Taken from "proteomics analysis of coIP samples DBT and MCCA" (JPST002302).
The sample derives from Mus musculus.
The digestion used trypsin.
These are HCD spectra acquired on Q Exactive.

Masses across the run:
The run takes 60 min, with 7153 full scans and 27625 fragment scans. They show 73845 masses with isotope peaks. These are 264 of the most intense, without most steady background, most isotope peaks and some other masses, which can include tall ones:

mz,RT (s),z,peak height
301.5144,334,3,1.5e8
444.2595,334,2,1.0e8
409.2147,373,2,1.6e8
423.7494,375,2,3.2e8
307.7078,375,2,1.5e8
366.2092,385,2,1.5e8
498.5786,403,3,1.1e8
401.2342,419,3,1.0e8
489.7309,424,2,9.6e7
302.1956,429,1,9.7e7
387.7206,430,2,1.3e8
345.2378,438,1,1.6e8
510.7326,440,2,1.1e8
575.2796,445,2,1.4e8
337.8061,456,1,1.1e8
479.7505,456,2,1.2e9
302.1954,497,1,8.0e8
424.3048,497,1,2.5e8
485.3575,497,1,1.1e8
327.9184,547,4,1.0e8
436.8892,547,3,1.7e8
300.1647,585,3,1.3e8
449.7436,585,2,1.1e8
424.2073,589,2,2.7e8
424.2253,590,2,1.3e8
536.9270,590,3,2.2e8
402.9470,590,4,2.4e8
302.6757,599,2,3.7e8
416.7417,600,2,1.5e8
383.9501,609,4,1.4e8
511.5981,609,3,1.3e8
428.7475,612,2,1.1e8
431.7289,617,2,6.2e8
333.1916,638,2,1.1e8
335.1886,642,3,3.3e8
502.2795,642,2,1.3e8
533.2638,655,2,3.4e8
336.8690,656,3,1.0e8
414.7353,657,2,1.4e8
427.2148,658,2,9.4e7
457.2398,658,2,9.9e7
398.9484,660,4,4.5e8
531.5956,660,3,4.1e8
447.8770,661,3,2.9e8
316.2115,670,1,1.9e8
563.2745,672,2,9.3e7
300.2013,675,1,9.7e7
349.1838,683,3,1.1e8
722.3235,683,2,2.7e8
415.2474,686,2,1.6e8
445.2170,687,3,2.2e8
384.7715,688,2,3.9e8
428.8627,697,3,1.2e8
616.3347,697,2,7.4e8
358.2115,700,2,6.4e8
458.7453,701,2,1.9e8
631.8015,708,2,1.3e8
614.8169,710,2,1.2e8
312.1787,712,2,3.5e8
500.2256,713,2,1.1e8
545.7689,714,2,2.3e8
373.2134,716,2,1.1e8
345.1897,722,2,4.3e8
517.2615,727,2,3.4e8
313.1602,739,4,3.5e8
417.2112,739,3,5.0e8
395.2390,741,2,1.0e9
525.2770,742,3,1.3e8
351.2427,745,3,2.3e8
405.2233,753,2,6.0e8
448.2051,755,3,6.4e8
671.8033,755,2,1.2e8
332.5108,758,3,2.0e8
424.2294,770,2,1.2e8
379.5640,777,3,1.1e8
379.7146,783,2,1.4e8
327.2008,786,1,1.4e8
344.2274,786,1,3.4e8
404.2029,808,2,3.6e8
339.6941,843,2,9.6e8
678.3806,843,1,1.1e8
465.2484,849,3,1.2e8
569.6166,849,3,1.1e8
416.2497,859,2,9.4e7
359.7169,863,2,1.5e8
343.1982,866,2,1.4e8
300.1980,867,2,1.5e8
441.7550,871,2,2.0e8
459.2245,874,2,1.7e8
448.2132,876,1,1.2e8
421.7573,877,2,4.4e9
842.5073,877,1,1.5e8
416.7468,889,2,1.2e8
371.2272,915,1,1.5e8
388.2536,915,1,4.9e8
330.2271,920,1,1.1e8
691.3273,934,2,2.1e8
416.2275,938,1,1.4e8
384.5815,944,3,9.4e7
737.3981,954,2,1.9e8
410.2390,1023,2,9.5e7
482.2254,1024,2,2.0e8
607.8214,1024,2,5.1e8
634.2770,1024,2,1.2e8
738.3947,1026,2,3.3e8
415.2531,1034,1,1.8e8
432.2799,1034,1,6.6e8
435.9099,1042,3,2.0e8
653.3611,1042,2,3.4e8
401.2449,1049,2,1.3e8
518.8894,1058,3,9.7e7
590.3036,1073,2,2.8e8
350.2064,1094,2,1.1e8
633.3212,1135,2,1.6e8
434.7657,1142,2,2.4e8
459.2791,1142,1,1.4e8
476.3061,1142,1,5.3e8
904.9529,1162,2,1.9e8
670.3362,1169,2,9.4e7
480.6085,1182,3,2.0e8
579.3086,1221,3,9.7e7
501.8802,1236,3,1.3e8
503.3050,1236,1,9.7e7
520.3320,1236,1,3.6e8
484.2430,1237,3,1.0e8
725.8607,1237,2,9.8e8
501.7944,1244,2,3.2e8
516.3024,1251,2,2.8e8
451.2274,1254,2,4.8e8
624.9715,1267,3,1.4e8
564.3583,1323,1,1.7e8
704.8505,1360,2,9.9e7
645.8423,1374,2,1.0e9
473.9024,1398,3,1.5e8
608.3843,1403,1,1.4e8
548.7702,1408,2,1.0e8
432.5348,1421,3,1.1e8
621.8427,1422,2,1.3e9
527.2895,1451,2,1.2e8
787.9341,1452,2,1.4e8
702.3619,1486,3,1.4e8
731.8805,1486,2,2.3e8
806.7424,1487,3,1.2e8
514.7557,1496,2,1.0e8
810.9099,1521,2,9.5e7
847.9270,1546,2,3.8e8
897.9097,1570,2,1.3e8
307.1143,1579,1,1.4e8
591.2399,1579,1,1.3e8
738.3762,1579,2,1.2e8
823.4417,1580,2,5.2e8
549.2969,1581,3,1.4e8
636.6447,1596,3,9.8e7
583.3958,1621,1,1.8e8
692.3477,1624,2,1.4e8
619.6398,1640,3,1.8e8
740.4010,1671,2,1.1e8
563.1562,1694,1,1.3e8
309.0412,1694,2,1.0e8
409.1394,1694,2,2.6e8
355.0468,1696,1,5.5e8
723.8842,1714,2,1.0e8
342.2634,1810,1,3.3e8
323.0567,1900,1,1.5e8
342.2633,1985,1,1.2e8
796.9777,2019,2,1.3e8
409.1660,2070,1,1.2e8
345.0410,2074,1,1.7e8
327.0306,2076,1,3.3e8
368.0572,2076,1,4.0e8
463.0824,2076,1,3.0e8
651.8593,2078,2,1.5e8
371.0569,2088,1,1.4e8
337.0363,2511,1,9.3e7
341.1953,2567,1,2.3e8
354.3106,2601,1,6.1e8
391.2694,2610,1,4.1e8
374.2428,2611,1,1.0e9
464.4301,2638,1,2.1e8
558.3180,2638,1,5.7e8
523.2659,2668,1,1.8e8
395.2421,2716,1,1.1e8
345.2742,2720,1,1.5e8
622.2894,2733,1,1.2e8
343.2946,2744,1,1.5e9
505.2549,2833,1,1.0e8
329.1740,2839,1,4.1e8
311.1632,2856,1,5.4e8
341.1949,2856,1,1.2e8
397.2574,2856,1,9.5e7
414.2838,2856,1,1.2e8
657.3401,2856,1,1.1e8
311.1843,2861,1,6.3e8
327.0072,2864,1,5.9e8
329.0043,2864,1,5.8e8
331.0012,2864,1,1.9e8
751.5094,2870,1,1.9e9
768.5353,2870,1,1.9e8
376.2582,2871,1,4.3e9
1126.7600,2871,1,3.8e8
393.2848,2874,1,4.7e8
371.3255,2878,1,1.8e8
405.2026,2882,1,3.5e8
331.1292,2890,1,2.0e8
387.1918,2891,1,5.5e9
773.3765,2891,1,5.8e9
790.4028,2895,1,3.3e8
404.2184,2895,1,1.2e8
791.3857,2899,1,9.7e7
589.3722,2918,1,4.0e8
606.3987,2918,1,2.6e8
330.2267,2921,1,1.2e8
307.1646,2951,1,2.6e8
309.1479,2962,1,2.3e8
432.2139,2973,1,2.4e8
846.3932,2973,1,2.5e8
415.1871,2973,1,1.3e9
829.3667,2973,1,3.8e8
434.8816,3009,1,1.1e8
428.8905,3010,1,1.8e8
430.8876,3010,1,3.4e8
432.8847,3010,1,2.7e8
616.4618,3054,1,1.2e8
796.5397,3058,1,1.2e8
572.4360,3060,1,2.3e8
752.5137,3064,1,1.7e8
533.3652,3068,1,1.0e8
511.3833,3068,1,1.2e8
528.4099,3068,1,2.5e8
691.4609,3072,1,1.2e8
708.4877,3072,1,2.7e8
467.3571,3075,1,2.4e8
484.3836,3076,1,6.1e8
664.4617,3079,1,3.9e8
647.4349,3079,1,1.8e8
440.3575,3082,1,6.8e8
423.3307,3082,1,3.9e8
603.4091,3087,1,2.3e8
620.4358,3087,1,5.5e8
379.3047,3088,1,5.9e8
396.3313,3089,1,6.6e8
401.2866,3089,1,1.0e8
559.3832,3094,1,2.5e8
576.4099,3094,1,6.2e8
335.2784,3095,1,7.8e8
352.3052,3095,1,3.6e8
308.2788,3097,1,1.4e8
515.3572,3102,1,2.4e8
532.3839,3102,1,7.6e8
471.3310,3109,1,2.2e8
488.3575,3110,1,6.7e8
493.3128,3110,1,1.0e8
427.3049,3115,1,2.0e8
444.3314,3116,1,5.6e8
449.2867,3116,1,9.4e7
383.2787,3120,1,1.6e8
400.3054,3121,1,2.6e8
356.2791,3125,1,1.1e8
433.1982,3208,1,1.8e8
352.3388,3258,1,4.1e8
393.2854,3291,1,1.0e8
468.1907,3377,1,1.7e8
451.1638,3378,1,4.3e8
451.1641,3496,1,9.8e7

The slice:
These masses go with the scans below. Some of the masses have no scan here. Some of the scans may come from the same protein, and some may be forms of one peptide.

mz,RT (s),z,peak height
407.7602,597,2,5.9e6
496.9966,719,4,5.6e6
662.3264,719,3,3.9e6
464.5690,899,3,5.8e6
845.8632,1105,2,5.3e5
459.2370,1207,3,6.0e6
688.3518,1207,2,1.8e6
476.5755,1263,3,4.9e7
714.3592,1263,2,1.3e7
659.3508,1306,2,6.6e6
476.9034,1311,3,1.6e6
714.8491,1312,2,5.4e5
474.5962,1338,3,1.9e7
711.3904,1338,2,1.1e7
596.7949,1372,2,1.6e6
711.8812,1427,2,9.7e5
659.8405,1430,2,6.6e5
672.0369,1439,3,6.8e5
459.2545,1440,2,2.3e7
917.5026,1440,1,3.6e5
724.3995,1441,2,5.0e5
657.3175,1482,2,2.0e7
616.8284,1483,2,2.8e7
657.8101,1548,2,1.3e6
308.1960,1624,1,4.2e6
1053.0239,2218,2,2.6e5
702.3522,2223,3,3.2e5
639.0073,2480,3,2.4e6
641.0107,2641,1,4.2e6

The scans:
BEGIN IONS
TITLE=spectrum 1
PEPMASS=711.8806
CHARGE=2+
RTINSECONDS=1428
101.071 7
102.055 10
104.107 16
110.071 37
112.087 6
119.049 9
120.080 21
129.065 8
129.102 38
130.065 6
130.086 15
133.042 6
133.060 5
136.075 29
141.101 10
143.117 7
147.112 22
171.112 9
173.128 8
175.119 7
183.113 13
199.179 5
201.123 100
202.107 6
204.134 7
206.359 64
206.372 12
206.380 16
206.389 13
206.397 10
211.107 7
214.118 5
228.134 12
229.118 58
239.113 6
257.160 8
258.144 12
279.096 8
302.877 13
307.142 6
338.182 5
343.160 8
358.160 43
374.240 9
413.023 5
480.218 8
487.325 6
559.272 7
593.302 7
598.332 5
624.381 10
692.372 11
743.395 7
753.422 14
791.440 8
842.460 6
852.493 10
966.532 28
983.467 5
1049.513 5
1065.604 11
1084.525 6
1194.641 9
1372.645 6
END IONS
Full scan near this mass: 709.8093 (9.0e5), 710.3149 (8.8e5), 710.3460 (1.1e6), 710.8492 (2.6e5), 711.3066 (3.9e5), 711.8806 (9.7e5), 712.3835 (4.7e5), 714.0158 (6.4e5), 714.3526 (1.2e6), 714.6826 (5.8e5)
Ion assignments:
- y1 +K, 147.112
- y3 +VQ, 374.240
- y4 +L, 487.325
- y5 +H, 624.381
- y6 +E, 753.422
- y7 +V, 852.493
- y8 +N, 966.532
- y9 +V, 1065.604
- y10 +Q(+0.98), 1194.641
- b2 +DL, 229.118
- b3 +Q(+0.98), 358.160
- b9, 1049.513
- y1-H2O, 129.102
- y1-NH3, 130.086
- y2-H2O, 257.160
- y2-NH3, 258.144
- b2-H2O, 211.107
- a2, 201.123
- internal-VN, 214.118
- internal-VQ, 228.134
- internal-Q(+0.98)VN, 343.160
- internal-NVEH, 480.218
- imm. Q, 101.071
- imm. E, 102.055
- imm. H, 110.071
Proposed peptides:
1) DLQ(+0.98)VNVEHLVQK (0.99)
Protein: ATP-dependent 6-phosphofructokinase, muscle type (Pfkm, P47857)

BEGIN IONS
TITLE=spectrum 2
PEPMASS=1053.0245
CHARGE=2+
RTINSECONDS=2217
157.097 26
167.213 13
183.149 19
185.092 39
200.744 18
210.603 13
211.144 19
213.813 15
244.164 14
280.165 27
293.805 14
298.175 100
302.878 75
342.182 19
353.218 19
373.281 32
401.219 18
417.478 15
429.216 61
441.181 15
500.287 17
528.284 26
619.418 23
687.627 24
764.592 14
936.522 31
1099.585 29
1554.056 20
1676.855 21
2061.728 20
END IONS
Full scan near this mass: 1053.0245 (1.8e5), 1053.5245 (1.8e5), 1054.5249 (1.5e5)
Ion assignments:
- y3 +LIK, 373.281
- y5 +FV, 619.418
- y8 +AMD, 936.522
- y9 +Y, 1099.585
- b2 +SP, 185.092
- b3 +L, 298.175
- b4 +M, 429.216
- b5 +V, 528.284
- b3-H2O, 280.165
- a2, 157.097
- a4, 401.219
- a5, 500.287
- internal-PL-CO, 183.149
- internal-PL, 211.144
- internal-PLM, 342.182
Proposed peptides:
1) SPLMVNSNYYAMDFVLIK (0.90)
Protein: Carnitine O-palmitoyltransferase 1, muscle isoform (Cpt1b, Q924X2)

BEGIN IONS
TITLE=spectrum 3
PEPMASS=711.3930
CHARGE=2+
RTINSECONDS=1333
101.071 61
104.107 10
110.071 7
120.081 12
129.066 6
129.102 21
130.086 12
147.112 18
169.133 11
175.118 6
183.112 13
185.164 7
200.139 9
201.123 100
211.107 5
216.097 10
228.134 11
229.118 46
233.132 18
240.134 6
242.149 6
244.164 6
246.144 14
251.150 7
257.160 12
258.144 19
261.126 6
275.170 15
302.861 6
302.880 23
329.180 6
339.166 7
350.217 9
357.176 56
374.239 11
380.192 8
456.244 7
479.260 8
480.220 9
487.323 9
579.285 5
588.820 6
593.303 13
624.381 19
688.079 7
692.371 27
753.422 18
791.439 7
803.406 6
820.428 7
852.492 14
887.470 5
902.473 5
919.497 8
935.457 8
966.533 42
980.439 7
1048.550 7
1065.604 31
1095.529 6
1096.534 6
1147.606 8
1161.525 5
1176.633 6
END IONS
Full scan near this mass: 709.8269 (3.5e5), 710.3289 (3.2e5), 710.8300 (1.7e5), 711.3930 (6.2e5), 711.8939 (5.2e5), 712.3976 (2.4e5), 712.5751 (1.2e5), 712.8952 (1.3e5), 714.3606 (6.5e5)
Against scan 1, this peptide measures about 0.98 Da lighter. Shared peaks include that scan's y1, y3, y4, y5, y6, y7, y8 and y9. Shifted by that mass: that scan's b3 to 357.176.
Ion assignments:
- y1 +K, 147.112
- y2 +Q, 275.170
- y3 +V, 374.239
- y4 +L, 487.323
- y5 +H, 624.381
- y6 +E, 753.422
- y7 +V, 852.492
- y8 +N, 966.533
- y9 +V, 1065.604
- b2 +DL, 229.118
- b3 +Q, 357.176
- b4 +V, 456.244
- b8, 935.457
- b10 +LV, 1147.606
- y1-H2O, 129.102
- y1-NH3, 130.086
- y2-H2O, 257.160
- y2-NH3, 258.144
- y10-NH3, 1176.633
- y10-NH3^2+, 588.820
- b2-H2O, 211.107
- b3-H2O, 339.166
- a2, 201.123
- a3, 329.180
- internal-QV-CO, 200.139
- internal-QV, 228.134
- internal-LQ, 242.149
- internal-HL, 251.150
- internal-HLV, 350.217
- internal-EHL, 380.192
- internal-VEHL, 479.260
- internal-NVEH, 480.220
- imm. Q, 101.071
- imm. H, 110.071
Proposed peptides:
1) DLQVNVEHLVQK (0.99)
Protein: ATP-dependent 6-phosphofructokinase, muscle type (Pfkm, P47857)

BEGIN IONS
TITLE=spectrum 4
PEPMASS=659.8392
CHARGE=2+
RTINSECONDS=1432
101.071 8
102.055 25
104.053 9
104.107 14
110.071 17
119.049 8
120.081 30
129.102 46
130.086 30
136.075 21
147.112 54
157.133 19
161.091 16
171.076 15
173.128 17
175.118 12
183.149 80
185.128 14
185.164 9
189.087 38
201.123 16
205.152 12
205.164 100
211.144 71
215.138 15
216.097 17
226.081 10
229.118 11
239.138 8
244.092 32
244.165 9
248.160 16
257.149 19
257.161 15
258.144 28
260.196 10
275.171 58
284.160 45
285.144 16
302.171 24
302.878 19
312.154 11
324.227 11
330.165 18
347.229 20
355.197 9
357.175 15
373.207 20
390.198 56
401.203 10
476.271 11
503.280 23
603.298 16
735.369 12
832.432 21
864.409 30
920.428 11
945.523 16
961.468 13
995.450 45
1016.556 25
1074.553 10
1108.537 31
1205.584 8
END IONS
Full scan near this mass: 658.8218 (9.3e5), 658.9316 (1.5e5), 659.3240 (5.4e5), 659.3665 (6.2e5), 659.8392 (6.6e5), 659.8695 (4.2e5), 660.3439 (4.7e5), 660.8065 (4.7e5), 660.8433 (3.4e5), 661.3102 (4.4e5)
Ion assignments:
- y1 +K, 147.112
- y2 +T, 248.160
- y3 +V, 347.229
- y4 +Q(+0.98), 476.271
- y6 +C(+57.02)V, 735.369
- y7 +E, 864.409
- y8 +M, 995.450
- y9 +L, 1108.537
- y10 +P, 1205.584
- y10^2+, 603.298
- b2 +LP, 211.144
- b3 +L, 324.227
- y1-H2O, 129.102
- y1-NH3, 130.086
- a2, 183.149
- internal-Q(+0.98)VT-H2O, 312.154
- internal-Q(+0.98)VT, 330.165
- imm. E, 102.055
- imm. M, 104.053
Proposed peptides:
1) LPLMEC(+57.02)VQ(+0.98)VTK (0.99)
Protein: ATP-dependent 6-phosphofructokinase, muscle type (Pfkm, P47857) (or a close relative)

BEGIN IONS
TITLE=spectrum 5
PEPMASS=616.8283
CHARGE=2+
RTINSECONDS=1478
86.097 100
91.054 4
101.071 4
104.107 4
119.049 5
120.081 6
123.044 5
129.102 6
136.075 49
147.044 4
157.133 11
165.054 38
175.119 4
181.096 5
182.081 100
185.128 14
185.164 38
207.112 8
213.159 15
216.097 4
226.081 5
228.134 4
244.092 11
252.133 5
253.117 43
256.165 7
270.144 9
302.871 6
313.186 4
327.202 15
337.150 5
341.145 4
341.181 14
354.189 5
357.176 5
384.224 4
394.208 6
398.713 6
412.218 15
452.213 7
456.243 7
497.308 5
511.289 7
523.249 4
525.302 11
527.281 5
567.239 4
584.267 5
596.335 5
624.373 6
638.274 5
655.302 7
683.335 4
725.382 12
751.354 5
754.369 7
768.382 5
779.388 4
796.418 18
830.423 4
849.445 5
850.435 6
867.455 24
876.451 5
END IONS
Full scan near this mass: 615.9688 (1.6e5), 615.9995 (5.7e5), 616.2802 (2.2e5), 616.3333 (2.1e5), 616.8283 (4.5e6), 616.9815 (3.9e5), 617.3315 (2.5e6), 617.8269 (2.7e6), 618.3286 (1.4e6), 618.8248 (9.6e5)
Ion assignments:
- y1 +R, 175.119
- b4, 313.186
- b5 +A, 384.224
Proposed peptides:
1) AAAVAAAAAM(+15.99)RSR (0.75)
2) something unlisted (0.25)
Protein: Methylmalonate-semialdehyde/malonate-semialdehyde dehydrogenase [acylating], mitochondrial (Aldh6a1, Q9EQ20), if the peptide is right

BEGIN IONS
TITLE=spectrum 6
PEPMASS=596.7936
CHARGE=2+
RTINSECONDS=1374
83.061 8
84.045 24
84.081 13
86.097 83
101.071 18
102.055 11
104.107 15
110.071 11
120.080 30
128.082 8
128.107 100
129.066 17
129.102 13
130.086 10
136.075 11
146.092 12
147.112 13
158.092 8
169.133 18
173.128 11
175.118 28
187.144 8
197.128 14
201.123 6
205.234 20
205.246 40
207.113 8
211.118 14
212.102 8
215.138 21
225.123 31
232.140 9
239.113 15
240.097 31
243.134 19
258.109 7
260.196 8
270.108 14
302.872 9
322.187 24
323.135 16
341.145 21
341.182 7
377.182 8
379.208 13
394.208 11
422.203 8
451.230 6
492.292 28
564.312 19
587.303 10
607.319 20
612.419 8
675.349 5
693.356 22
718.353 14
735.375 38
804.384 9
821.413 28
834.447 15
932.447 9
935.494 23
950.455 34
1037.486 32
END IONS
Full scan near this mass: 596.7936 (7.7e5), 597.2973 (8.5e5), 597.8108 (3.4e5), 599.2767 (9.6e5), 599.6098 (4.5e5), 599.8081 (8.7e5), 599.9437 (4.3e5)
Ion assignments:
- y1 +R, 175.118
- y2 +F, 322.187
- y3 +E, 451.230
- y4 +L, 564.312
- y5 +E, 693.356
- y6 +Q, 821.413
- y7 +E, 950.455
- y8 +S, 1037.486
- b2 +(+42.01)-LS, 243.134
- y1-NH3, 158.092
- y5-H2O, 675.349
- y6-NH3, 804.384
- y7-H2O, 932.447
- b2-H2O, 225.123
- a1, 128.107
- a2, 215.138
- internal-EQ-H2O, 240.097
- internal-EQ, 258.109
- imm. E-H2O, 84.045
- imm. L/I, 86.097
- imm. Q, 101.071
- imm. E, 102.055
- imm. F, 120.080
Proposed peptides:
1) (+42.01)-LSEQELEFR (0.85)
2) something unlisted (0.15)
Protein: MICOS complex subunit Mic60 (Immt, Q8CAQ8)

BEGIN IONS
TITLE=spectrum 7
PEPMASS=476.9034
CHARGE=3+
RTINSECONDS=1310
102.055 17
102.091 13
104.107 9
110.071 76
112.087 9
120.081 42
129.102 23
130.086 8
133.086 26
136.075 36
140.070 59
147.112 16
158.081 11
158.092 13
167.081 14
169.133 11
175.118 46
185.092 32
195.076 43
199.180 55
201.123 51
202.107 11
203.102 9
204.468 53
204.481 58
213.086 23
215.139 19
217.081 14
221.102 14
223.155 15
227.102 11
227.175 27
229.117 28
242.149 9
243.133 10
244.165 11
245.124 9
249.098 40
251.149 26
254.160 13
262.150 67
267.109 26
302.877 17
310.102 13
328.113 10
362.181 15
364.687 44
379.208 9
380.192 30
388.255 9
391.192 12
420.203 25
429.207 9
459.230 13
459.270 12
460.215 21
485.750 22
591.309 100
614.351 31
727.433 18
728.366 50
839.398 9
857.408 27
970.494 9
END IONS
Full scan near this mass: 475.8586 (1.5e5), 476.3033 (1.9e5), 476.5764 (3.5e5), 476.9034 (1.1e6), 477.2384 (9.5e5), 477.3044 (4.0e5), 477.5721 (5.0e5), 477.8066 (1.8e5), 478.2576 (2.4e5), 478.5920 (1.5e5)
Ion assignments:
- y1 +R, 175.118
- y2 +S, 262.150
- y3 +E, 391.192
- y5 +LS, 591.309
- y6 +H, 728.366
- y6^2+, 364.687
- y7 +Q(+0.98), 857.408
- y7^2+, 429.207
- y8 +L, 970.494
- y8^2+, 485.750
- y1-NH3, 158.092
- y2-NH3, 245.124
- y4-H2O, 460.215
- y7-H2O, 839.398
- y7-H2O^2+, 420.203
- b2-H2O, 213.086
- b3-H2O, 328.113
- a1, 102.055
- a2, 203.102
- internal-LQ(+0.98)H, 380.192
- imm. H, 110.071
- imm. R-NH3, 112.087
Proposed peptides:
1) ETDLLQ(+0.98)HLSESR (0.99)
Protein: Carnitine O-palmitoyltransferase 1, muscle isoform (Cpt1b, Q924X2)

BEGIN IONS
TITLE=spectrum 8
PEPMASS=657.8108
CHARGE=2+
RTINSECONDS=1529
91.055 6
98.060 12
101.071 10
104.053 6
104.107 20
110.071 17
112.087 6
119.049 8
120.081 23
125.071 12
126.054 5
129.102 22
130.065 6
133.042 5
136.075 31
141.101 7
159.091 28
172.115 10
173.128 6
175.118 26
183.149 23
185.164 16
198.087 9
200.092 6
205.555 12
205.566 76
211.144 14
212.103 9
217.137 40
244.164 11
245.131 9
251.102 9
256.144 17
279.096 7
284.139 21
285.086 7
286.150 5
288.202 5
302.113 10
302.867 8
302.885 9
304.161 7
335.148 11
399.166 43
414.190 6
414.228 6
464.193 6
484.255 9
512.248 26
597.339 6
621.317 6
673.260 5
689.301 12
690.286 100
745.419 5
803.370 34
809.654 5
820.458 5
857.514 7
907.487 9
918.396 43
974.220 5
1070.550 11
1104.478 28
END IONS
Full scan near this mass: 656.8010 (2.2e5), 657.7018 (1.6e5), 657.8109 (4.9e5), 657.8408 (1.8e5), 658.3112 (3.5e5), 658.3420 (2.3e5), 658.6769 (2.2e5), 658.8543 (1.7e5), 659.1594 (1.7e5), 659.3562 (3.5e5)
Ion assignments:
- y1 +R, 175.118
- y2 +C(+57.02), 335.148
- y3 +Q(+0.98), 464.193
- y5 +PE, 690.286
- y6 +I, 803.370
- y7 +D, 918.396
- y8 +W, 1104.478
- b2 +LP, 211.144
- b4 +WD, 512.248
- y5-NH3, 673.260
- a2, 183.149
- a4, 484.255
- internal-PWD, 399.166
- imm. R-NH3, 112.087
- imm. C(cam), 133.042
- imm. W, 159.091
Proposed peptides:
1) LPWDIPEQ(+0.98)C(+57.02)R (0.99)
Protein: Carnitine O-palmitoyltransferase 1, muscle isoform (Cpt1b, Q924X2)

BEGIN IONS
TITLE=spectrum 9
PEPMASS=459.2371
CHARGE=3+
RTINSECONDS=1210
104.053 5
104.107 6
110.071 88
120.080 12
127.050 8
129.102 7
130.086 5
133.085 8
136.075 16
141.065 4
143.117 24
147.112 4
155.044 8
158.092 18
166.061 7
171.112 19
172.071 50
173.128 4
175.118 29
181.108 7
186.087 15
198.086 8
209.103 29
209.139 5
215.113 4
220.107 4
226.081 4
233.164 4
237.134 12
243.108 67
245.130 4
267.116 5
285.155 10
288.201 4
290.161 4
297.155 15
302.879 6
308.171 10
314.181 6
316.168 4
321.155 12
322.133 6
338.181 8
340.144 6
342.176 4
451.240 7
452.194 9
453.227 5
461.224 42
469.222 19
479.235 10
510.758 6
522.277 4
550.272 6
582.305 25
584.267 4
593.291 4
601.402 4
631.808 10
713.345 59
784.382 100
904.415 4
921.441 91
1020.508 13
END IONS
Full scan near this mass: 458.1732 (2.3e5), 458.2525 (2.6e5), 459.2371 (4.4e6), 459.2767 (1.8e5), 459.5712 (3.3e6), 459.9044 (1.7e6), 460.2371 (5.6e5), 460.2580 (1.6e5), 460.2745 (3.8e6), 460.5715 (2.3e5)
Ion assignments:
- y1 +R, 175.118
- y2 +Y, 338.181
- y3 +M, 469.222
- y4 +I, 582.305
- y5 +M, 713.345
- y6 +A, 784.382
- y7 +H, 921.441
- y7^2+, 461.224
- y8 +V, 1020.508
- y8^2+, 510.758
- y11^2+ +GNA, 631.808
- b2 +LG, 171.112
- b3 +N, 285.155
- y1-NH3, 158.092
- y2-NH3, 321.155
- y3-NH3, 452.194
- y7-NH3, 904.415
- a2, 143.117
- internal-GN, 172.071
- internal-HA-CO, 181.108
- internal-NA, 186.087
- internal-HA, 209.103
- internal-VH-CO, 209.139
- internal-VH, 237.134
- internal-GNA, 243.108
- internal-MI, 245.130
- internal-AVH, 308.171
- internal-AMI, 316.168
- internal-HAM, 340.144
- internal-GNAV, 342.176
- internal-HAMI, 453.227
- imm. M, 104.053
- imm. H, 110.071
- imm. Y, 136.075
Proposed peptides:
1) LGNAVHAMIMYR (0.99)
Protein: Carnitine O-palmitoyltransferase 1, muscle isoform (Cpt1b, Q924X2)

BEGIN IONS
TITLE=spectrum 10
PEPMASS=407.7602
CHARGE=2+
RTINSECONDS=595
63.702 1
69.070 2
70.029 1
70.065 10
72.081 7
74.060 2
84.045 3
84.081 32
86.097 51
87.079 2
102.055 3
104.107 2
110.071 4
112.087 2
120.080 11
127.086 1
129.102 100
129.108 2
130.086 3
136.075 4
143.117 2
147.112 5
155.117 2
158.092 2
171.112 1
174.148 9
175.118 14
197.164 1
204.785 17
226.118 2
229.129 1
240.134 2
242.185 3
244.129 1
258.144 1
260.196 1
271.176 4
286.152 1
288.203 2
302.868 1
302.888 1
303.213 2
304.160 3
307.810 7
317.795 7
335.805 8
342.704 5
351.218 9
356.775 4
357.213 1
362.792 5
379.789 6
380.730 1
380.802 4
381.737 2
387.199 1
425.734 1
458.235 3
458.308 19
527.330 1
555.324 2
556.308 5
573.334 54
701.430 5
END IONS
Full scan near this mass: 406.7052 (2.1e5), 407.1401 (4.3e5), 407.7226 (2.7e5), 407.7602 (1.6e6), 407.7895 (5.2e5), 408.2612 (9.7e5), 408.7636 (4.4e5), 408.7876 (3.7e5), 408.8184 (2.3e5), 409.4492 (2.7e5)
Ion assignments:
- y1 +R, 175.118
- y2 +L, 288.203
- y4 +GI, 458.308
- y5 +N(+0.98), 573.334
- y6 +K, 701.430
- y6^2+, 351.218
- b2 +IK, 242.185
- b3 +N(+0.98), 357.213
- y1-NH3, 158.092
- y2-NH3, 271.176
- y5-NH3, 556.308
- y6-NH3^2+, 342.704
- imm. K-NH3, 84.081
- imm. L/I, 86.097
- imm. R-NH3, 112.087
Proposed peptides:
1) IKN(+0.98)GILR (0.99)
Protein: Carnitine O-palmitoyltransferase 1, muscle isoform (Cpt1b, Q924X2)

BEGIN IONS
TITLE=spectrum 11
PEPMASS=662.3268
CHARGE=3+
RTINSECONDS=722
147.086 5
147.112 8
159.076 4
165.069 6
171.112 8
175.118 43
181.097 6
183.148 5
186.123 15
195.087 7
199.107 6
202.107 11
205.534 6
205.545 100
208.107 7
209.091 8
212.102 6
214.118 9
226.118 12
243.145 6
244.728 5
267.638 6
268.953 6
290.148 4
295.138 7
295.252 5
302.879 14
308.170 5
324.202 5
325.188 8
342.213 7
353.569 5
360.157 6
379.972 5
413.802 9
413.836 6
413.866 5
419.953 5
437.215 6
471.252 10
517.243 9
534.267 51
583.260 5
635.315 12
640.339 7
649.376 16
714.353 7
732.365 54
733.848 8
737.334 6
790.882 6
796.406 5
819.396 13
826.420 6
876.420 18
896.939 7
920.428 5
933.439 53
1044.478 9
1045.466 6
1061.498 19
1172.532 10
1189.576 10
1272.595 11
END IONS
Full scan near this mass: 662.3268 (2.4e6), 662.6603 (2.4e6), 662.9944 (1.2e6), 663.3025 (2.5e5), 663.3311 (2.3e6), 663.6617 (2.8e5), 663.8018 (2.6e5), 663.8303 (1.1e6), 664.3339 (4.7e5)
Ion assignments:
- y1 +R, 175.118
- y2 +D, 290.148
- y3 +F, 437.215
- y4 +P, 534.267
- y4^2+, 267.638
- y5 +T, 635.315
- y6 +P, 732.365
- y7 +S, 819.396
- y8 +G, 876.420
- y9 +G, 933.439
- y10 +Q, 1061.498
- y13^2+ +HM(+15.99)Q, 737.334
- b2 +KN, 243.145
- b3 +V, 342.213
- b6 +LGH, 649.376
- b6^2+, 325.188
- b7 +M(+15.99), 796.406
- y4-NH3, 517.243
- y6-H2O, 714.353
- y10-NH3, 1044.478
- y11-NH3, 1172.532
- y12-CH4SO, 1272.595
- y17-NH3^2+, 920.428
- b2-NH3, 226.118
- b3-H2O, 324.202
- internal-LG, 171.112
- internal-PT-H2O, 181.097
- internal-NV-CO, 186.123
- internal-GH, 195.087
- internal-PT, 199.107
- internal-NV, 214.118
- internal-LGH, 308.170
- internal-PFD, 360.157
Proposed peptides:
1) KNVLGHM(+15.99)QQGGSPTPFDR (0.99)
Protein: ATP-dependent 6-phosphofructokinase, muscle type (Pfkm, P47857)

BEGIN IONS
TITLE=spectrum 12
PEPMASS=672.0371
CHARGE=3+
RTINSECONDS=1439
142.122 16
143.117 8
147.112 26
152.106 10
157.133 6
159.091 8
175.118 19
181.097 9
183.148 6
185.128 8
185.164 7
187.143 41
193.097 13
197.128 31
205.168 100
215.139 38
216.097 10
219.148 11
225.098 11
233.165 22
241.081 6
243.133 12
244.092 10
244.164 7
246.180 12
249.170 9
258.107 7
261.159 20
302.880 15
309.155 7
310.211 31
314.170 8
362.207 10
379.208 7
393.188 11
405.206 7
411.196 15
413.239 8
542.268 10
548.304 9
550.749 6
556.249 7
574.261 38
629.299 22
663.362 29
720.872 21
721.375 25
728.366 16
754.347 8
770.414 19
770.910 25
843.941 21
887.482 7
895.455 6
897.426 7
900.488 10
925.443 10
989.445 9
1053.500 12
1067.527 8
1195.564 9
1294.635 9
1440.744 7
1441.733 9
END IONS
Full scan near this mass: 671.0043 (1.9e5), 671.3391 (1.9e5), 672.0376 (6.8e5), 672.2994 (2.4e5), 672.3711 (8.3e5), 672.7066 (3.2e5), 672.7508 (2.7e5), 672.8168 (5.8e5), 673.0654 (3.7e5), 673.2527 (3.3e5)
Ion assignments: none made
Proposed peptides: none found

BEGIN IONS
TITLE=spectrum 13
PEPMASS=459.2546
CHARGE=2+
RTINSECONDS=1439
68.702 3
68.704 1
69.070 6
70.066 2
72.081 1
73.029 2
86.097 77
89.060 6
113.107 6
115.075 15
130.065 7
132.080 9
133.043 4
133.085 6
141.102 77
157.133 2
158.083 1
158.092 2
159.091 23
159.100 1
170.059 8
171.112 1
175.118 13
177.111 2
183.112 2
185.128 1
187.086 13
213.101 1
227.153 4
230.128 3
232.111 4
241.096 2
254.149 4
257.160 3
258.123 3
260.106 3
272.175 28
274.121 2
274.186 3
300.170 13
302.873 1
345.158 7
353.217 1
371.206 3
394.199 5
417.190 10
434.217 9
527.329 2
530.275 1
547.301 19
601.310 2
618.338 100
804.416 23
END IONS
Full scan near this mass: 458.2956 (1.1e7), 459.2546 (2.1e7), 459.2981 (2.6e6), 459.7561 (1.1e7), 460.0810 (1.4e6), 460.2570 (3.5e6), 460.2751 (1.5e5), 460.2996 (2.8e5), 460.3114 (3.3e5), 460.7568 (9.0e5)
Ion assignments:
- y1 +R, 175.118
- y2 +V, 274.186
- y3 +C(+57.02), 434.217
- y4 +I, 547.301
- y5 +A, 618.338
- y6 +W, 804.416
- b2 +IW, 300.170
- b3 +A, 371.206
- y1-NH3, 158.092
- y2-NH3, 257.160
- y3-NH3, 417.190
- y4-NH3, 530.275
- y5-NH3, 601.310
- y6-NH3^2+, 394.199
- a2, 272.175
- internal-AI-CO, 157.133
- internal-AI, 185.128
- internal-WA-CO, 230.128
- internal-C(+57.02)V-CO, 232.111
- internal-WA, 258.123
- internal-C(+57.02)V, 260.106
- internal-IC(+57.02), 274.121
- internal-AIC(+57.02), 345.158
- imm. V, 72.081
- imm. L/I, 86.097
- imm. C(cam), 133.043
- imm. W, 159.091
Proposed peptides:
1) IWAIC(+57.02)VR (0.99)
Protein: Carnitine O-palmitoyltransferase 1, muscle isoform (Cpt1b, Q924X2)

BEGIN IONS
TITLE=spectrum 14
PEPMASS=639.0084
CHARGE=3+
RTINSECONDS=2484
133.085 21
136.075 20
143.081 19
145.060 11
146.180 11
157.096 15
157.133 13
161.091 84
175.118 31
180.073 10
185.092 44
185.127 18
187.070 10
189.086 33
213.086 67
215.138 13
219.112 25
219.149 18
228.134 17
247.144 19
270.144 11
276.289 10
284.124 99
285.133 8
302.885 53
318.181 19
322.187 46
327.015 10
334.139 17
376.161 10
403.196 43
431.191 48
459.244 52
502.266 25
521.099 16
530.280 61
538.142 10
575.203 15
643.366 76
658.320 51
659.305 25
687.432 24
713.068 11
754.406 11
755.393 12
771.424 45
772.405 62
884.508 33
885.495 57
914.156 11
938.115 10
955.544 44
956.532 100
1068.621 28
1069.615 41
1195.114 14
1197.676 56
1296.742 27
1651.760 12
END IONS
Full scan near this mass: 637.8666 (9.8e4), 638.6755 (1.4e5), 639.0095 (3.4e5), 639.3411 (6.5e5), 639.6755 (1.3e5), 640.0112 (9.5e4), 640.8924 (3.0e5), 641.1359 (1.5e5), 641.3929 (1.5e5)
Ion assignments:
- y1 +R, 175.118
- y2 +F, 322.187
- y3 +H, 459.244
- y4 +A, 530.280
- y5 +L, 643.366
- y6 +Q(+0.98), 772.405
- y7 +L, 885.495
- y8 +A, 956.532
- y9 +I, 1069.615
- y10 +Q, 1197.676
- y11 +V, 1296.742
- b2 +TS, 189.086
- y6-NH3, 755.393
- a2, 161.091
- internal-SP-CO, 157.096
- internal-IA-CO, 157.133
- internal-SP, 185.092
- internal-IA, 185.127
- internal-DA, 187.070
- internal-PD, 213.086
- internal-AF, 219.112
- internal-FV-CO, 219.149
- internal-VQ, 228.134
- internal-FV, 247.144
- internal-PDA, 284.124
- internal-HF, 285.133
- internal-AFV, 318.181
- internal-DAF, 334.139
- internal-PDAF, 431.191
- internal-PDAFVQ, 658.320
Proposed peptides:
1) TSPDAFVQIALQ(+0.98)LAHFR (0.45)
2) TSPDAFVQ(+0.98)IALQLAHFR (0.45)
Protein: Carnitine O-palmitoyltransferase 1, muscle isoform (Cpt1b, Q924X2)

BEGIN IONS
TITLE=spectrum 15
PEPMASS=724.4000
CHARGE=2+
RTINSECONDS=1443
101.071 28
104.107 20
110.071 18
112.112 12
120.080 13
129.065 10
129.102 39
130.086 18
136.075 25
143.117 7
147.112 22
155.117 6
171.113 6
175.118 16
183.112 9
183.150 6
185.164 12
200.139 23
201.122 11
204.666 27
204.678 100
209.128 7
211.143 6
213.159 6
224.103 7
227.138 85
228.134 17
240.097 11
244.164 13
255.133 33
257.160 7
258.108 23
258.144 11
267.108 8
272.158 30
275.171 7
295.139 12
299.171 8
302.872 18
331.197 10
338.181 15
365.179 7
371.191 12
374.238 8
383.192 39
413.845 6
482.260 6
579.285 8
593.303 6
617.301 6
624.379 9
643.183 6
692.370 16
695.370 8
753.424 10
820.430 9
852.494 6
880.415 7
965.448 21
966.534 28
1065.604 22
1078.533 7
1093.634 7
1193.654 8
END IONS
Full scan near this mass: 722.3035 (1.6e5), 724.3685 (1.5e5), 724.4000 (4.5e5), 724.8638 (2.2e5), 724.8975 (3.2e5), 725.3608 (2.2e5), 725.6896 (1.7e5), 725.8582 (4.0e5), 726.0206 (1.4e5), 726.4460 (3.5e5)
Against scan 3, the neutral mass is about 26.01 Da heavier. The peaks in common include scan 3's y1, y2, y3, y5, y6, y7, y8 and y9. Shifted by that mass: that scan's b2 to 255.133, b3 to 383.192, b4 to 482.260.
Ion assignments:
- y1 +K, 147.112
- y2 +Q, 275.171
- y3 +V, 374.238
- y5 +HL, 624.379
- y6 +E, 753.424
- y7 +V, 852.494
- y8 +N, 966.534
- y9 +V, 1065.604
- y10 +Q, 1193.654
- b2 +(+26.02)-DL, 255.133
- b3 +Q, 383.192
- b4 +V, 482.260
- b6 +NV, 695.370
- y1-H2O, 129.102
- y1-NH3, 130.086
- y2-H2O, 257.160
- y2-NH3, 258.144
- b3-H2O, 365.179
- a2, 227.138
- imm. Q, 101.071
- imm. H, 110.071
Proposed peptides:
1) (+26.02)-DLQVNVEHLVQK (0.80)
2) something unlisted (0.20)
Protein: ATP-dependent 6-phosphofructokinase, muscle type (Pfkm, P47857), if the peptide is right

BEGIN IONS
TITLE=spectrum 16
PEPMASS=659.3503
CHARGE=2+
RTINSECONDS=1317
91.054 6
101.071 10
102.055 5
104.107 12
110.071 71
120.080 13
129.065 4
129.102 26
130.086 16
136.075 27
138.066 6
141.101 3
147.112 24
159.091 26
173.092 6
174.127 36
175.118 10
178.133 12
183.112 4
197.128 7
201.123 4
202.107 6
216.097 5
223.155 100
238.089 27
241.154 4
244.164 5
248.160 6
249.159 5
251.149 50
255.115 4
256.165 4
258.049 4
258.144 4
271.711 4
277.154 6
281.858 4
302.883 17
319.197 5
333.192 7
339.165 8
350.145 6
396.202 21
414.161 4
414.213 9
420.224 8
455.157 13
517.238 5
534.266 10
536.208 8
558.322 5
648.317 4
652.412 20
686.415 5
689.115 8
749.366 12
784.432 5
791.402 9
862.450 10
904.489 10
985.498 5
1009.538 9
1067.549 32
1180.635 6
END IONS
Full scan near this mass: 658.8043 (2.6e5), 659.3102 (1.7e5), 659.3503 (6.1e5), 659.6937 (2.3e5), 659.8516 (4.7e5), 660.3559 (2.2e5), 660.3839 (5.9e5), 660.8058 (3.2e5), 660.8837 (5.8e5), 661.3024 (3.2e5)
Ion assignments:
- y1 +K, 147.112
- y2 +W, 333.192
- y3 +S, 420.224
- y4 +N, 534.266
- y7 +SGI, 791.402
- y7^2+, 396.202
- y8 +L, 904.489
- y9 +Y, 1067.549
- y10 +I, 1180.635
- b2 +HI, 251.149
- b3 +Y, 414.213
- b7, 784.432
- b9 +NS, 985.498
- y1-H2O, 129.102
- y1-NH3, 130.086
- y4-NH3, 517.238
- a2, 223.155
- internal-LS-H2O, 183.112
- internal-LS, 201.123
- internal-IY-CO, 249.159
- internal-LSG, 258.144
- internal-IY, 277.154
- imm. H, 110.071
- imm. Y, 136.075
- imm. W, 159.091
Proposed peptides:
1) HIYLSGINSWK (0.99)
Protein: Carnitine O-palmitoyltransferase 1, muscle isoform (Cpt1b, Q924X2)

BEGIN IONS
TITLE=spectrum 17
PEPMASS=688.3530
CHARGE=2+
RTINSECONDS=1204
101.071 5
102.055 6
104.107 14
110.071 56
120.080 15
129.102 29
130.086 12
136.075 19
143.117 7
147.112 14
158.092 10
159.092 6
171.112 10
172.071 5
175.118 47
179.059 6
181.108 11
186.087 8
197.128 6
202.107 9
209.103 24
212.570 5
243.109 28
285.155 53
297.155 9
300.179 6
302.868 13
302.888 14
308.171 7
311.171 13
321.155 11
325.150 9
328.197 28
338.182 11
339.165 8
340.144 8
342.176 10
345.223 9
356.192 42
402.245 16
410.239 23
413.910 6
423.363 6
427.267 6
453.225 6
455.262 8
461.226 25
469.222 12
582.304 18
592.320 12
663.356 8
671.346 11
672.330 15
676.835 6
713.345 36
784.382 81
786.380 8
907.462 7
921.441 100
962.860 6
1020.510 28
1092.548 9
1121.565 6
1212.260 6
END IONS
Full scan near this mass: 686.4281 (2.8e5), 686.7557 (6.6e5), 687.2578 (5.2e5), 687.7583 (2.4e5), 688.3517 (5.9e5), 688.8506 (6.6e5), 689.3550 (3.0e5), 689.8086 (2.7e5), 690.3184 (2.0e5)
Same neutral mass as scan 9, in a different charge state and at about the same time. The peaks in common include scan 9's y2, y3, y4, y5, y6, y7, y7^2+ and y8.
Ion assignments:
- y1 +R, 175.118
- y2 +Y, 338.182
- y3 +M, 469.222
- y4 +I, 582.304
- y5 +M, 713.345
- y6 +A, 784.382
- y7 +H, 921.441
- y7^2+, 461.226
- y8 +V, 1020.510
- b2 +LG, 171.112
- b3 +N, 285.155
- b4 +A, 356.192
- b5 +V, 455.262
- b6 +H, 592.320
- b7 +A, 663.356
- y1-NH3, 158.092
- y2-NH3, 321.155
- b4-NH3, 339.165
- a2, 143.117
- a4, 328.197
- a5, 427.267
- internal-GN, 172.071
- internal-HA-CO, 181.108
- internal-NA, 186.087
- internal-HA, 209.103
- internal-GNA, 243.109
- internal-AVH, 308.171
- internal-HAM, 340.144
- internal-GNAV, 342.176
- internal-HAMI, 453.225
- imm. H, 110.071
- imm. Y, 136.075
Proposed peptides:
1) LGNAVHAMIMYR (0.99)
Protein: Carnitine O-palmitoyltransferase 1, muscle isoform (Cpt1b, Q924X2)

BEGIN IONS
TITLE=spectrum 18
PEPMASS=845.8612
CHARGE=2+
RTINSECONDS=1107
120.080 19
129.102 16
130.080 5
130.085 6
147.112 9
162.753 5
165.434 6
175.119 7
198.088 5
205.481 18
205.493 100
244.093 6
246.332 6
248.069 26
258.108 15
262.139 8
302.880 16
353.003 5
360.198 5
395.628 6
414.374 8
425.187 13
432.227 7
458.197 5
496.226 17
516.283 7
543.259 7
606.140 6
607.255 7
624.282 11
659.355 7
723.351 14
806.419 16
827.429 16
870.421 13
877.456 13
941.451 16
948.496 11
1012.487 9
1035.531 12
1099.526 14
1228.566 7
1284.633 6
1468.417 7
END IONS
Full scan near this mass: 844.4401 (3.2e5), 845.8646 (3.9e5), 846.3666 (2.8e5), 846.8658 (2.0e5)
Ion assignments:
- y1 +K, 147.112
- y3 +MM(+15.99), 425.187
- y4 +A, 496.226
- y5 +Q, 624.282
- y6 +V, 723.351
- y7 +F, 870.421
- y8 +A, 941.451
- y9 +A, 1012.487
- y10 +S, 1099.526
- y11 +E, 1228.566
- b2 +SC(+57.02), 248.069
- y1-H2O, 129.102
- y1-NH3, 130.085
- y4-CH4SO, 432.227
- y5-NH3, 607.255
- y6-CH4SO, 659.355
- y7-CH4SO, 806.419
- y8-CH4SO, 877.456
- y9-CH4SO, 948.496
- y10-CH4SO, 1035.531
- imm. F, 120.080
Proposed peptides:
1) SC(+57.02)TNESAAFVQAMM(+15.99)K (0.60)
2) SC(+57.02)TNESAAFVQAM(+15.99)MK (0.40)
Protein: Carnitine O-palmitoyltransferase 1, muscle isoform (Cpt1b, Q924X2)

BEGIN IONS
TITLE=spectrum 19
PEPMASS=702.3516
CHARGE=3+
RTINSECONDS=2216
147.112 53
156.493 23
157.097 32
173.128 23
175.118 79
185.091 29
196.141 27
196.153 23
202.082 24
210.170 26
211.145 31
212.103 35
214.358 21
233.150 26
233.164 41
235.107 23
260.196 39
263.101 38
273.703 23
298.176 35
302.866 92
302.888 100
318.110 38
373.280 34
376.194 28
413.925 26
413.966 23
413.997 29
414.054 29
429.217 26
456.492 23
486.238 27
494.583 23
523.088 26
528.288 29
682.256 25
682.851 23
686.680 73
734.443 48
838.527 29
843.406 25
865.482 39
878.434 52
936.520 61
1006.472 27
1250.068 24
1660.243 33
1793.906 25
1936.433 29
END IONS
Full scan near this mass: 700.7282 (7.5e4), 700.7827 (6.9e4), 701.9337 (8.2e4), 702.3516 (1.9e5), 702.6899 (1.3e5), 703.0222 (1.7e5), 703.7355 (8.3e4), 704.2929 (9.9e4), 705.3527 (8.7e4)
The same neutral mass as scan 2, in a different charge state and at about the same time. The peaks in common include that scan's b2, b3, b4, b5, y3 and y8.
Ion assignments:
- y1 +K, 147.112
- y2 +I, 260.196
- y3 +L, 373.280
- y6 +DFV, 734.443
- y7 +M, 865.482
- y8 +A, 936.520
- b2 +SP, 185.091
- b3 +L, 298.176
- b4 +M, 429.217
- b5 +V, 528.288
- b8 +NSN, 843.406
- b9 +Y, 1006.472
- a2, 157.097
- internal-AMD, 318.110
Proposed peptides:
1) SPLMVNSNYYAMDFVLIK (0.99)
Protein: Carnitine O-palmitoyltransferase 1, muscle isoform (Cpt1b, Q924X2)

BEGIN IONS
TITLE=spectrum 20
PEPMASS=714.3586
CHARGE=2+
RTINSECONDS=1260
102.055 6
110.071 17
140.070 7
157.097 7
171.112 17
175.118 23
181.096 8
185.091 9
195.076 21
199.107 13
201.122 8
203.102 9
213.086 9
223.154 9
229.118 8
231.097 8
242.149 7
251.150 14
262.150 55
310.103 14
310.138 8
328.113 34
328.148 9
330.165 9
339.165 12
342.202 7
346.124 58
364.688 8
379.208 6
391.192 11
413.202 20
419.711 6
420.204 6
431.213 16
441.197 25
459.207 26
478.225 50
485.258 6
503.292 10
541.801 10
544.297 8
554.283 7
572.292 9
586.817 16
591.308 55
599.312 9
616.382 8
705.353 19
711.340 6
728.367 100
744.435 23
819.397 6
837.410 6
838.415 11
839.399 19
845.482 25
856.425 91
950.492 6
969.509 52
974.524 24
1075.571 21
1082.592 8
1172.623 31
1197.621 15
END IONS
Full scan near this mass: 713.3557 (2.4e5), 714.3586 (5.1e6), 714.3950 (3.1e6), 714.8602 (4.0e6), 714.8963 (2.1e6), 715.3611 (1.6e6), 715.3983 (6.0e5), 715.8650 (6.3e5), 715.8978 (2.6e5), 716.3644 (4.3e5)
Compared with scan 7, this peptide measures about 0.99 Da lighter. Recurring here: scan 7's y1, y2, y3, y5, y6 and y6^2+. Shifted by that mass, divided by the ion's charge: scan 7's y7 to 856.425, y8 to 969.509, y8^2+ to 485.258.
Ion assignments:
- y1 +R, 175.118
- y2 +S, 262.150
- y3 +E, 391.192
- y4 +S, 478.225
- y5 +L, 591.308
- y6 +H, 728.367
- y6^2+, 364.688
- y7 +Q, 856.425
- y8 +L, 969.509
- y8^2+, 485.258
- y9 +L, 1082.592
- y9^2+, 541.801
- y10 +D, 1197.621
- y10^2+, 599.312
- b2 +ET, 231.097
- b3 +D, 346.124
- b4 +L, 459.207
- b5 +L, 572.292
- b7 +QH, 837.410
- b8 +L, 950.492
- y6-NH3, 711.340
- y7-H2O, 838.415
- y7-NH3, 839.399
- y7-H2O^2+, 419.711
- y7-NH3^2+, 420.204
- b2-H2O, 213.086
- b3-H2O, 328.113
- b4-H2O, 441.197
- b5-H2O, 554.283
- b7-H2O, 819.397
- a1, 102.055
- a2, 203.102
- a4, 431.213
- a5, 544.297
- precursor-H2O^2+, 705.353
- internal-LS, 201.122
- internal-HL-CO, 223.154
- internal-DL, 229.118
- internal-LQ, 242.149
- internal-HL, 251.150
- internal-TDL, 330.165
- internal-DLL, 342.202
- internal-LQH, 379.208
- imm. H, 110.071
Proposed peptides:
1) ETDLLQHLSESR (0.99)
Protein: Carnitine O-palmitoyltransferase 1, muscle isoform (Cpt1b, Q924X2)
Likely also present: VGVPTETGALTLNR (2+, m/z 714.39): b2 157.097, y4 503.292, y7 744.435, y8 845.482, y9 974.524, y10 1075.571, y11 1172.623

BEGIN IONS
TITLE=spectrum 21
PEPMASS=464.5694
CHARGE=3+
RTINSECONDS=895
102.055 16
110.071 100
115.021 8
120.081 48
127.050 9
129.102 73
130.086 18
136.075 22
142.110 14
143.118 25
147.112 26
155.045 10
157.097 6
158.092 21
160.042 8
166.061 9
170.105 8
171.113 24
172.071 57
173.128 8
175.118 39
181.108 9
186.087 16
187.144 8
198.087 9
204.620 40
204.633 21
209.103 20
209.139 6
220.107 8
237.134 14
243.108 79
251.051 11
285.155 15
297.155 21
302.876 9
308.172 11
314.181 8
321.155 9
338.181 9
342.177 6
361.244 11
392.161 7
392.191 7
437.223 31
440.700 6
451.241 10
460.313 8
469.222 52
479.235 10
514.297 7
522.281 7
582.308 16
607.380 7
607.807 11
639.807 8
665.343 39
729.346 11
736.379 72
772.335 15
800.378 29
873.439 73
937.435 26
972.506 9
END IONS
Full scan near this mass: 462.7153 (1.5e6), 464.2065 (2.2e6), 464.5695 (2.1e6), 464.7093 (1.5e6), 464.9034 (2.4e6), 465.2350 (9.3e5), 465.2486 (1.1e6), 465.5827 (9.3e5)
Against scan 17, the neutral mass is about 15.99 Da heavier. Recurring here: scan 17's b2, b3, y1, y2, y3 and y4. Moved by the same mass: scan 17's y5 to 729.346, y6 to 800.378, y7 to 937.435.
Ion assignments:
- y1 +R, 175.118
- y2 +Y, 338.181
- y3 +M, 469.222
- y4 +I, 582.308
- y5 +M(+15.99), 729.346
- y6 +A, 800.378
- y7 +H, 937.435
- y11^2+, 639.807
- b2 +LG, 171.113
- b3 +N, 285.155
- y1-NH3, 158.092
- y2-NH3, 321.155
- y5-CH4SO, 665.343
- y6-CH4SO, 736.379
- y7-CH4SO, 873.439
- y8-CH4SO, 972.506
- y11-CH4SO^2+, 607.807
- a2, 143.118
- internal-GNA, 243.108
- internal-AVH, 308.172
- internal-GNAV, 342.177
- imm. H, 110.071
- imm. Y, 136.075
Proposed peptides:
1) LGNAVHAM(+15.99)IMYR (0.98)
Protein: Carnitine O-palmitoyltransferase 1, muscle isoform (Cpt1b, Q924X2)

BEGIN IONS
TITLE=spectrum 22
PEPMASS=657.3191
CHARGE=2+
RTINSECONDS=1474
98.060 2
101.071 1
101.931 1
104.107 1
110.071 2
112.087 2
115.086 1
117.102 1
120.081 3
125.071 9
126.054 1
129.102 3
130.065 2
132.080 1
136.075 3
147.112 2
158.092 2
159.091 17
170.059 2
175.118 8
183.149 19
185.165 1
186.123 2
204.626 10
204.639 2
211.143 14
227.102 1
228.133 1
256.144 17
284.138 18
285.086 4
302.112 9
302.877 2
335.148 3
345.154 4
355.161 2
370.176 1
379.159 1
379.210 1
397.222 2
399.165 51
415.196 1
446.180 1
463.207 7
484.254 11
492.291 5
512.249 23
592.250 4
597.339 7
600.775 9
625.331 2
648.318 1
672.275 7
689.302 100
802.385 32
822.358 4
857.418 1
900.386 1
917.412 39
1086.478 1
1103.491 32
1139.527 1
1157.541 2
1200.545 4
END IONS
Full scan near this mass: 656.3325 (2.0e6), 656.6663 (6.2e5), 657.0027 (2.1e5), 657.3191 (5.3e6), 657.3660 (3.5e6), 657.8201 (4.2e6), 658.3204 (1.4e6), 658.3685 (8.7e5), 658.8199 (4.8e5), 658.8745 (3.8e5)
Compared with scan 8, the neutral mass is about 0.98 Da lighter. The peaks in common include scan 8's b2, b4, y1 and y2. Shifted by that mass: scan 8's y3 to 463.207, y5 to 689.302, y6 to 802.385, y7 to 917.412, y8 to 1103.491.
Ion assignments:
- y1 +R, 175.118
- y2 +C(+57.02), 335.148
- y3 +Q, 463.207
- y4 +E, 592.250
- y5 +P, 689.302
- y5^2+, 345.154
- y6 +I, 802.385
- y7 +D, 917.412
- y8 +W, 1103.491
- y9 +P, 1200.545
- y9^2+, 600.775
- b2 +LP, 211.143
- b3 +W, 397.222
- b4 +D, 512.249
- b5 +I, 625.331
- y1-NH3, 158.092
- y3-NH3, 446.180
- y5-NH3, 672.275
- y7-NH3, 900.386
- b3-H2O, 379.210
- a2, 183.149
- a4, 484.254
- a5, 597.339
- precursor-H2O^2+, 648.318
- internal-PE, 227.102
- internal-PW-CO, 256.144
- internal-PW, 284.138
- internal-WD, 302.112
- internal-PEQ, 355.161
- internal-PWD, 399.165
- internal-WDI, 415.196
- imm. Q, 101.071
- imm. R-NH3, 112.087
- imm. W, 159.091
Proposed peptides:
1) LPWDIPEQC(+57.02)R (0.99)
Protein: Carnitine O-palmitoyltransferase 1, muscle isoform (Cpt1b, Q924X2)

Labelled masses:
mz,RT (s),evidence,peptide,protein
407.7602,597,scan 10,IKN(+0.98)GILR,Cpt1b
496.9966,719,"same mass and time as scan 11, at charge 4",KNVLGHM(+15.99)QQGGSPTPFDR,Pfkm
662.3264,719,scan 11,KNVLGHM(+15.99)QQGGSPTPFDR,Pfkm
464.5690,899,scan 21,LGNAVHAM(+15.99)IMYR,Cpt1b
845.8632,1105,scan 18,SC(+57.02)TNESAAFVQAMM(+15.99)K (site uncertain),Cpt1b
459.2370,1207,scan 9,LGNAVHAMIMYR,Cpt1b
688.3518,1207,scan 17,LGNAVHAMIMYR,Cpt1b
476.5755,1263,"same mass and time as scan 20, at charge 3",ETDLLQHLSESR,Cpt1b
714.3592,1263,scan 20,ETDLLQHLSESR,Cpt1b
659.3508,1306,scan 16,HIYLSGINSWK,Cpt1b
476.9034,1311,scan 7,ETDLLQ(+0.98)HLSESR,Cpt1b
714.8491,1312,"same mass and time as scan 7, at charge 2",ETDLLQ(+0.98)HLSESR,Cpt1b
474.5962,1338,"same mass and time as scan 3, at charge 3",DLQVNVEHLVQK,Pfkm
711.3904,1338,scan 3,DLQVNVEHLVQK,Pfkm
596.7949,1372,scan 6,(+42.01)-LSEQELEFR,Immt
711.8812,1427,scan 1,DLQ(+0.98)VNVEHLVQK,Pfkm
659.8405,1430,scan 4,LPLMEC(+57.02)VQ(+0.98)VTK,Pfkm (or a close relative)
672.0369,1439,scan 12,unassigned,-
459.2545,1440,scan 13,IWAIC(+57.02)VR,Cpt1b
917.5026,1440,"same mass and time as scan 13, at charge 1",IWAIC(+57.02)VR,Cpt1b
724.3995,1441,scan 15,(+26.02)-DLQVNVEHLVQK (uncertain),"Pfkm, if the peptide is right"
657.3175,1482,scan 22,LPWDIPEQC(+57.02)R,Cpt1b
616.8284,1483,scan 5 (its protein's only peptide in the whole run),AAAVAAAAAM(+15.99)RSR (uncertain),"Aldh6a1, if the peptide is right (rests on one peptide)"
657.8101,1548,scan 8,LPWDIPEQ(+0.98)C(+57.02)R,Cpt1b
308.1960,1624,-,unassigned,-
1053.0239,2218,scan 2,SPLMVNSNYYAMDFVLIK,Cpt1b
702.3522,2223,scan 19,SPLMVNSNYYAMDFVLIK,Cpt1b
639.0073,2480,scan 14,TSPDAFVQIALQ(+0.98)LAHFR (site uncertain),Cpt1b
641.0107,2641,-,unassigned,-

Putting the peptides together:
- Scans 1, 3, 4 and 11: 3 peptides of ATP-dependent 6-phosphofructokinase, muscle type (Pfkm, P47857). These scans cover residues 346-356, 604-615 and 656-673 of its 780 residues. 1 of the peptides could also come from a close relative. Scan 15 may belong here too.
- Scans 2, 7, 8, 9, 10, 13, 14, 16, 17, 18, 19, 20, 21 and 22: 9 peptides of Carnitine O-palmitoyltransferase 1, muscle isoform (Cpt1b, Q924X2). These scans cover residues 30-40, 46-52, 151-157, 248-265, 274-285, 322-333, 518-527, 564-580 and 607-621 of its 772 residues.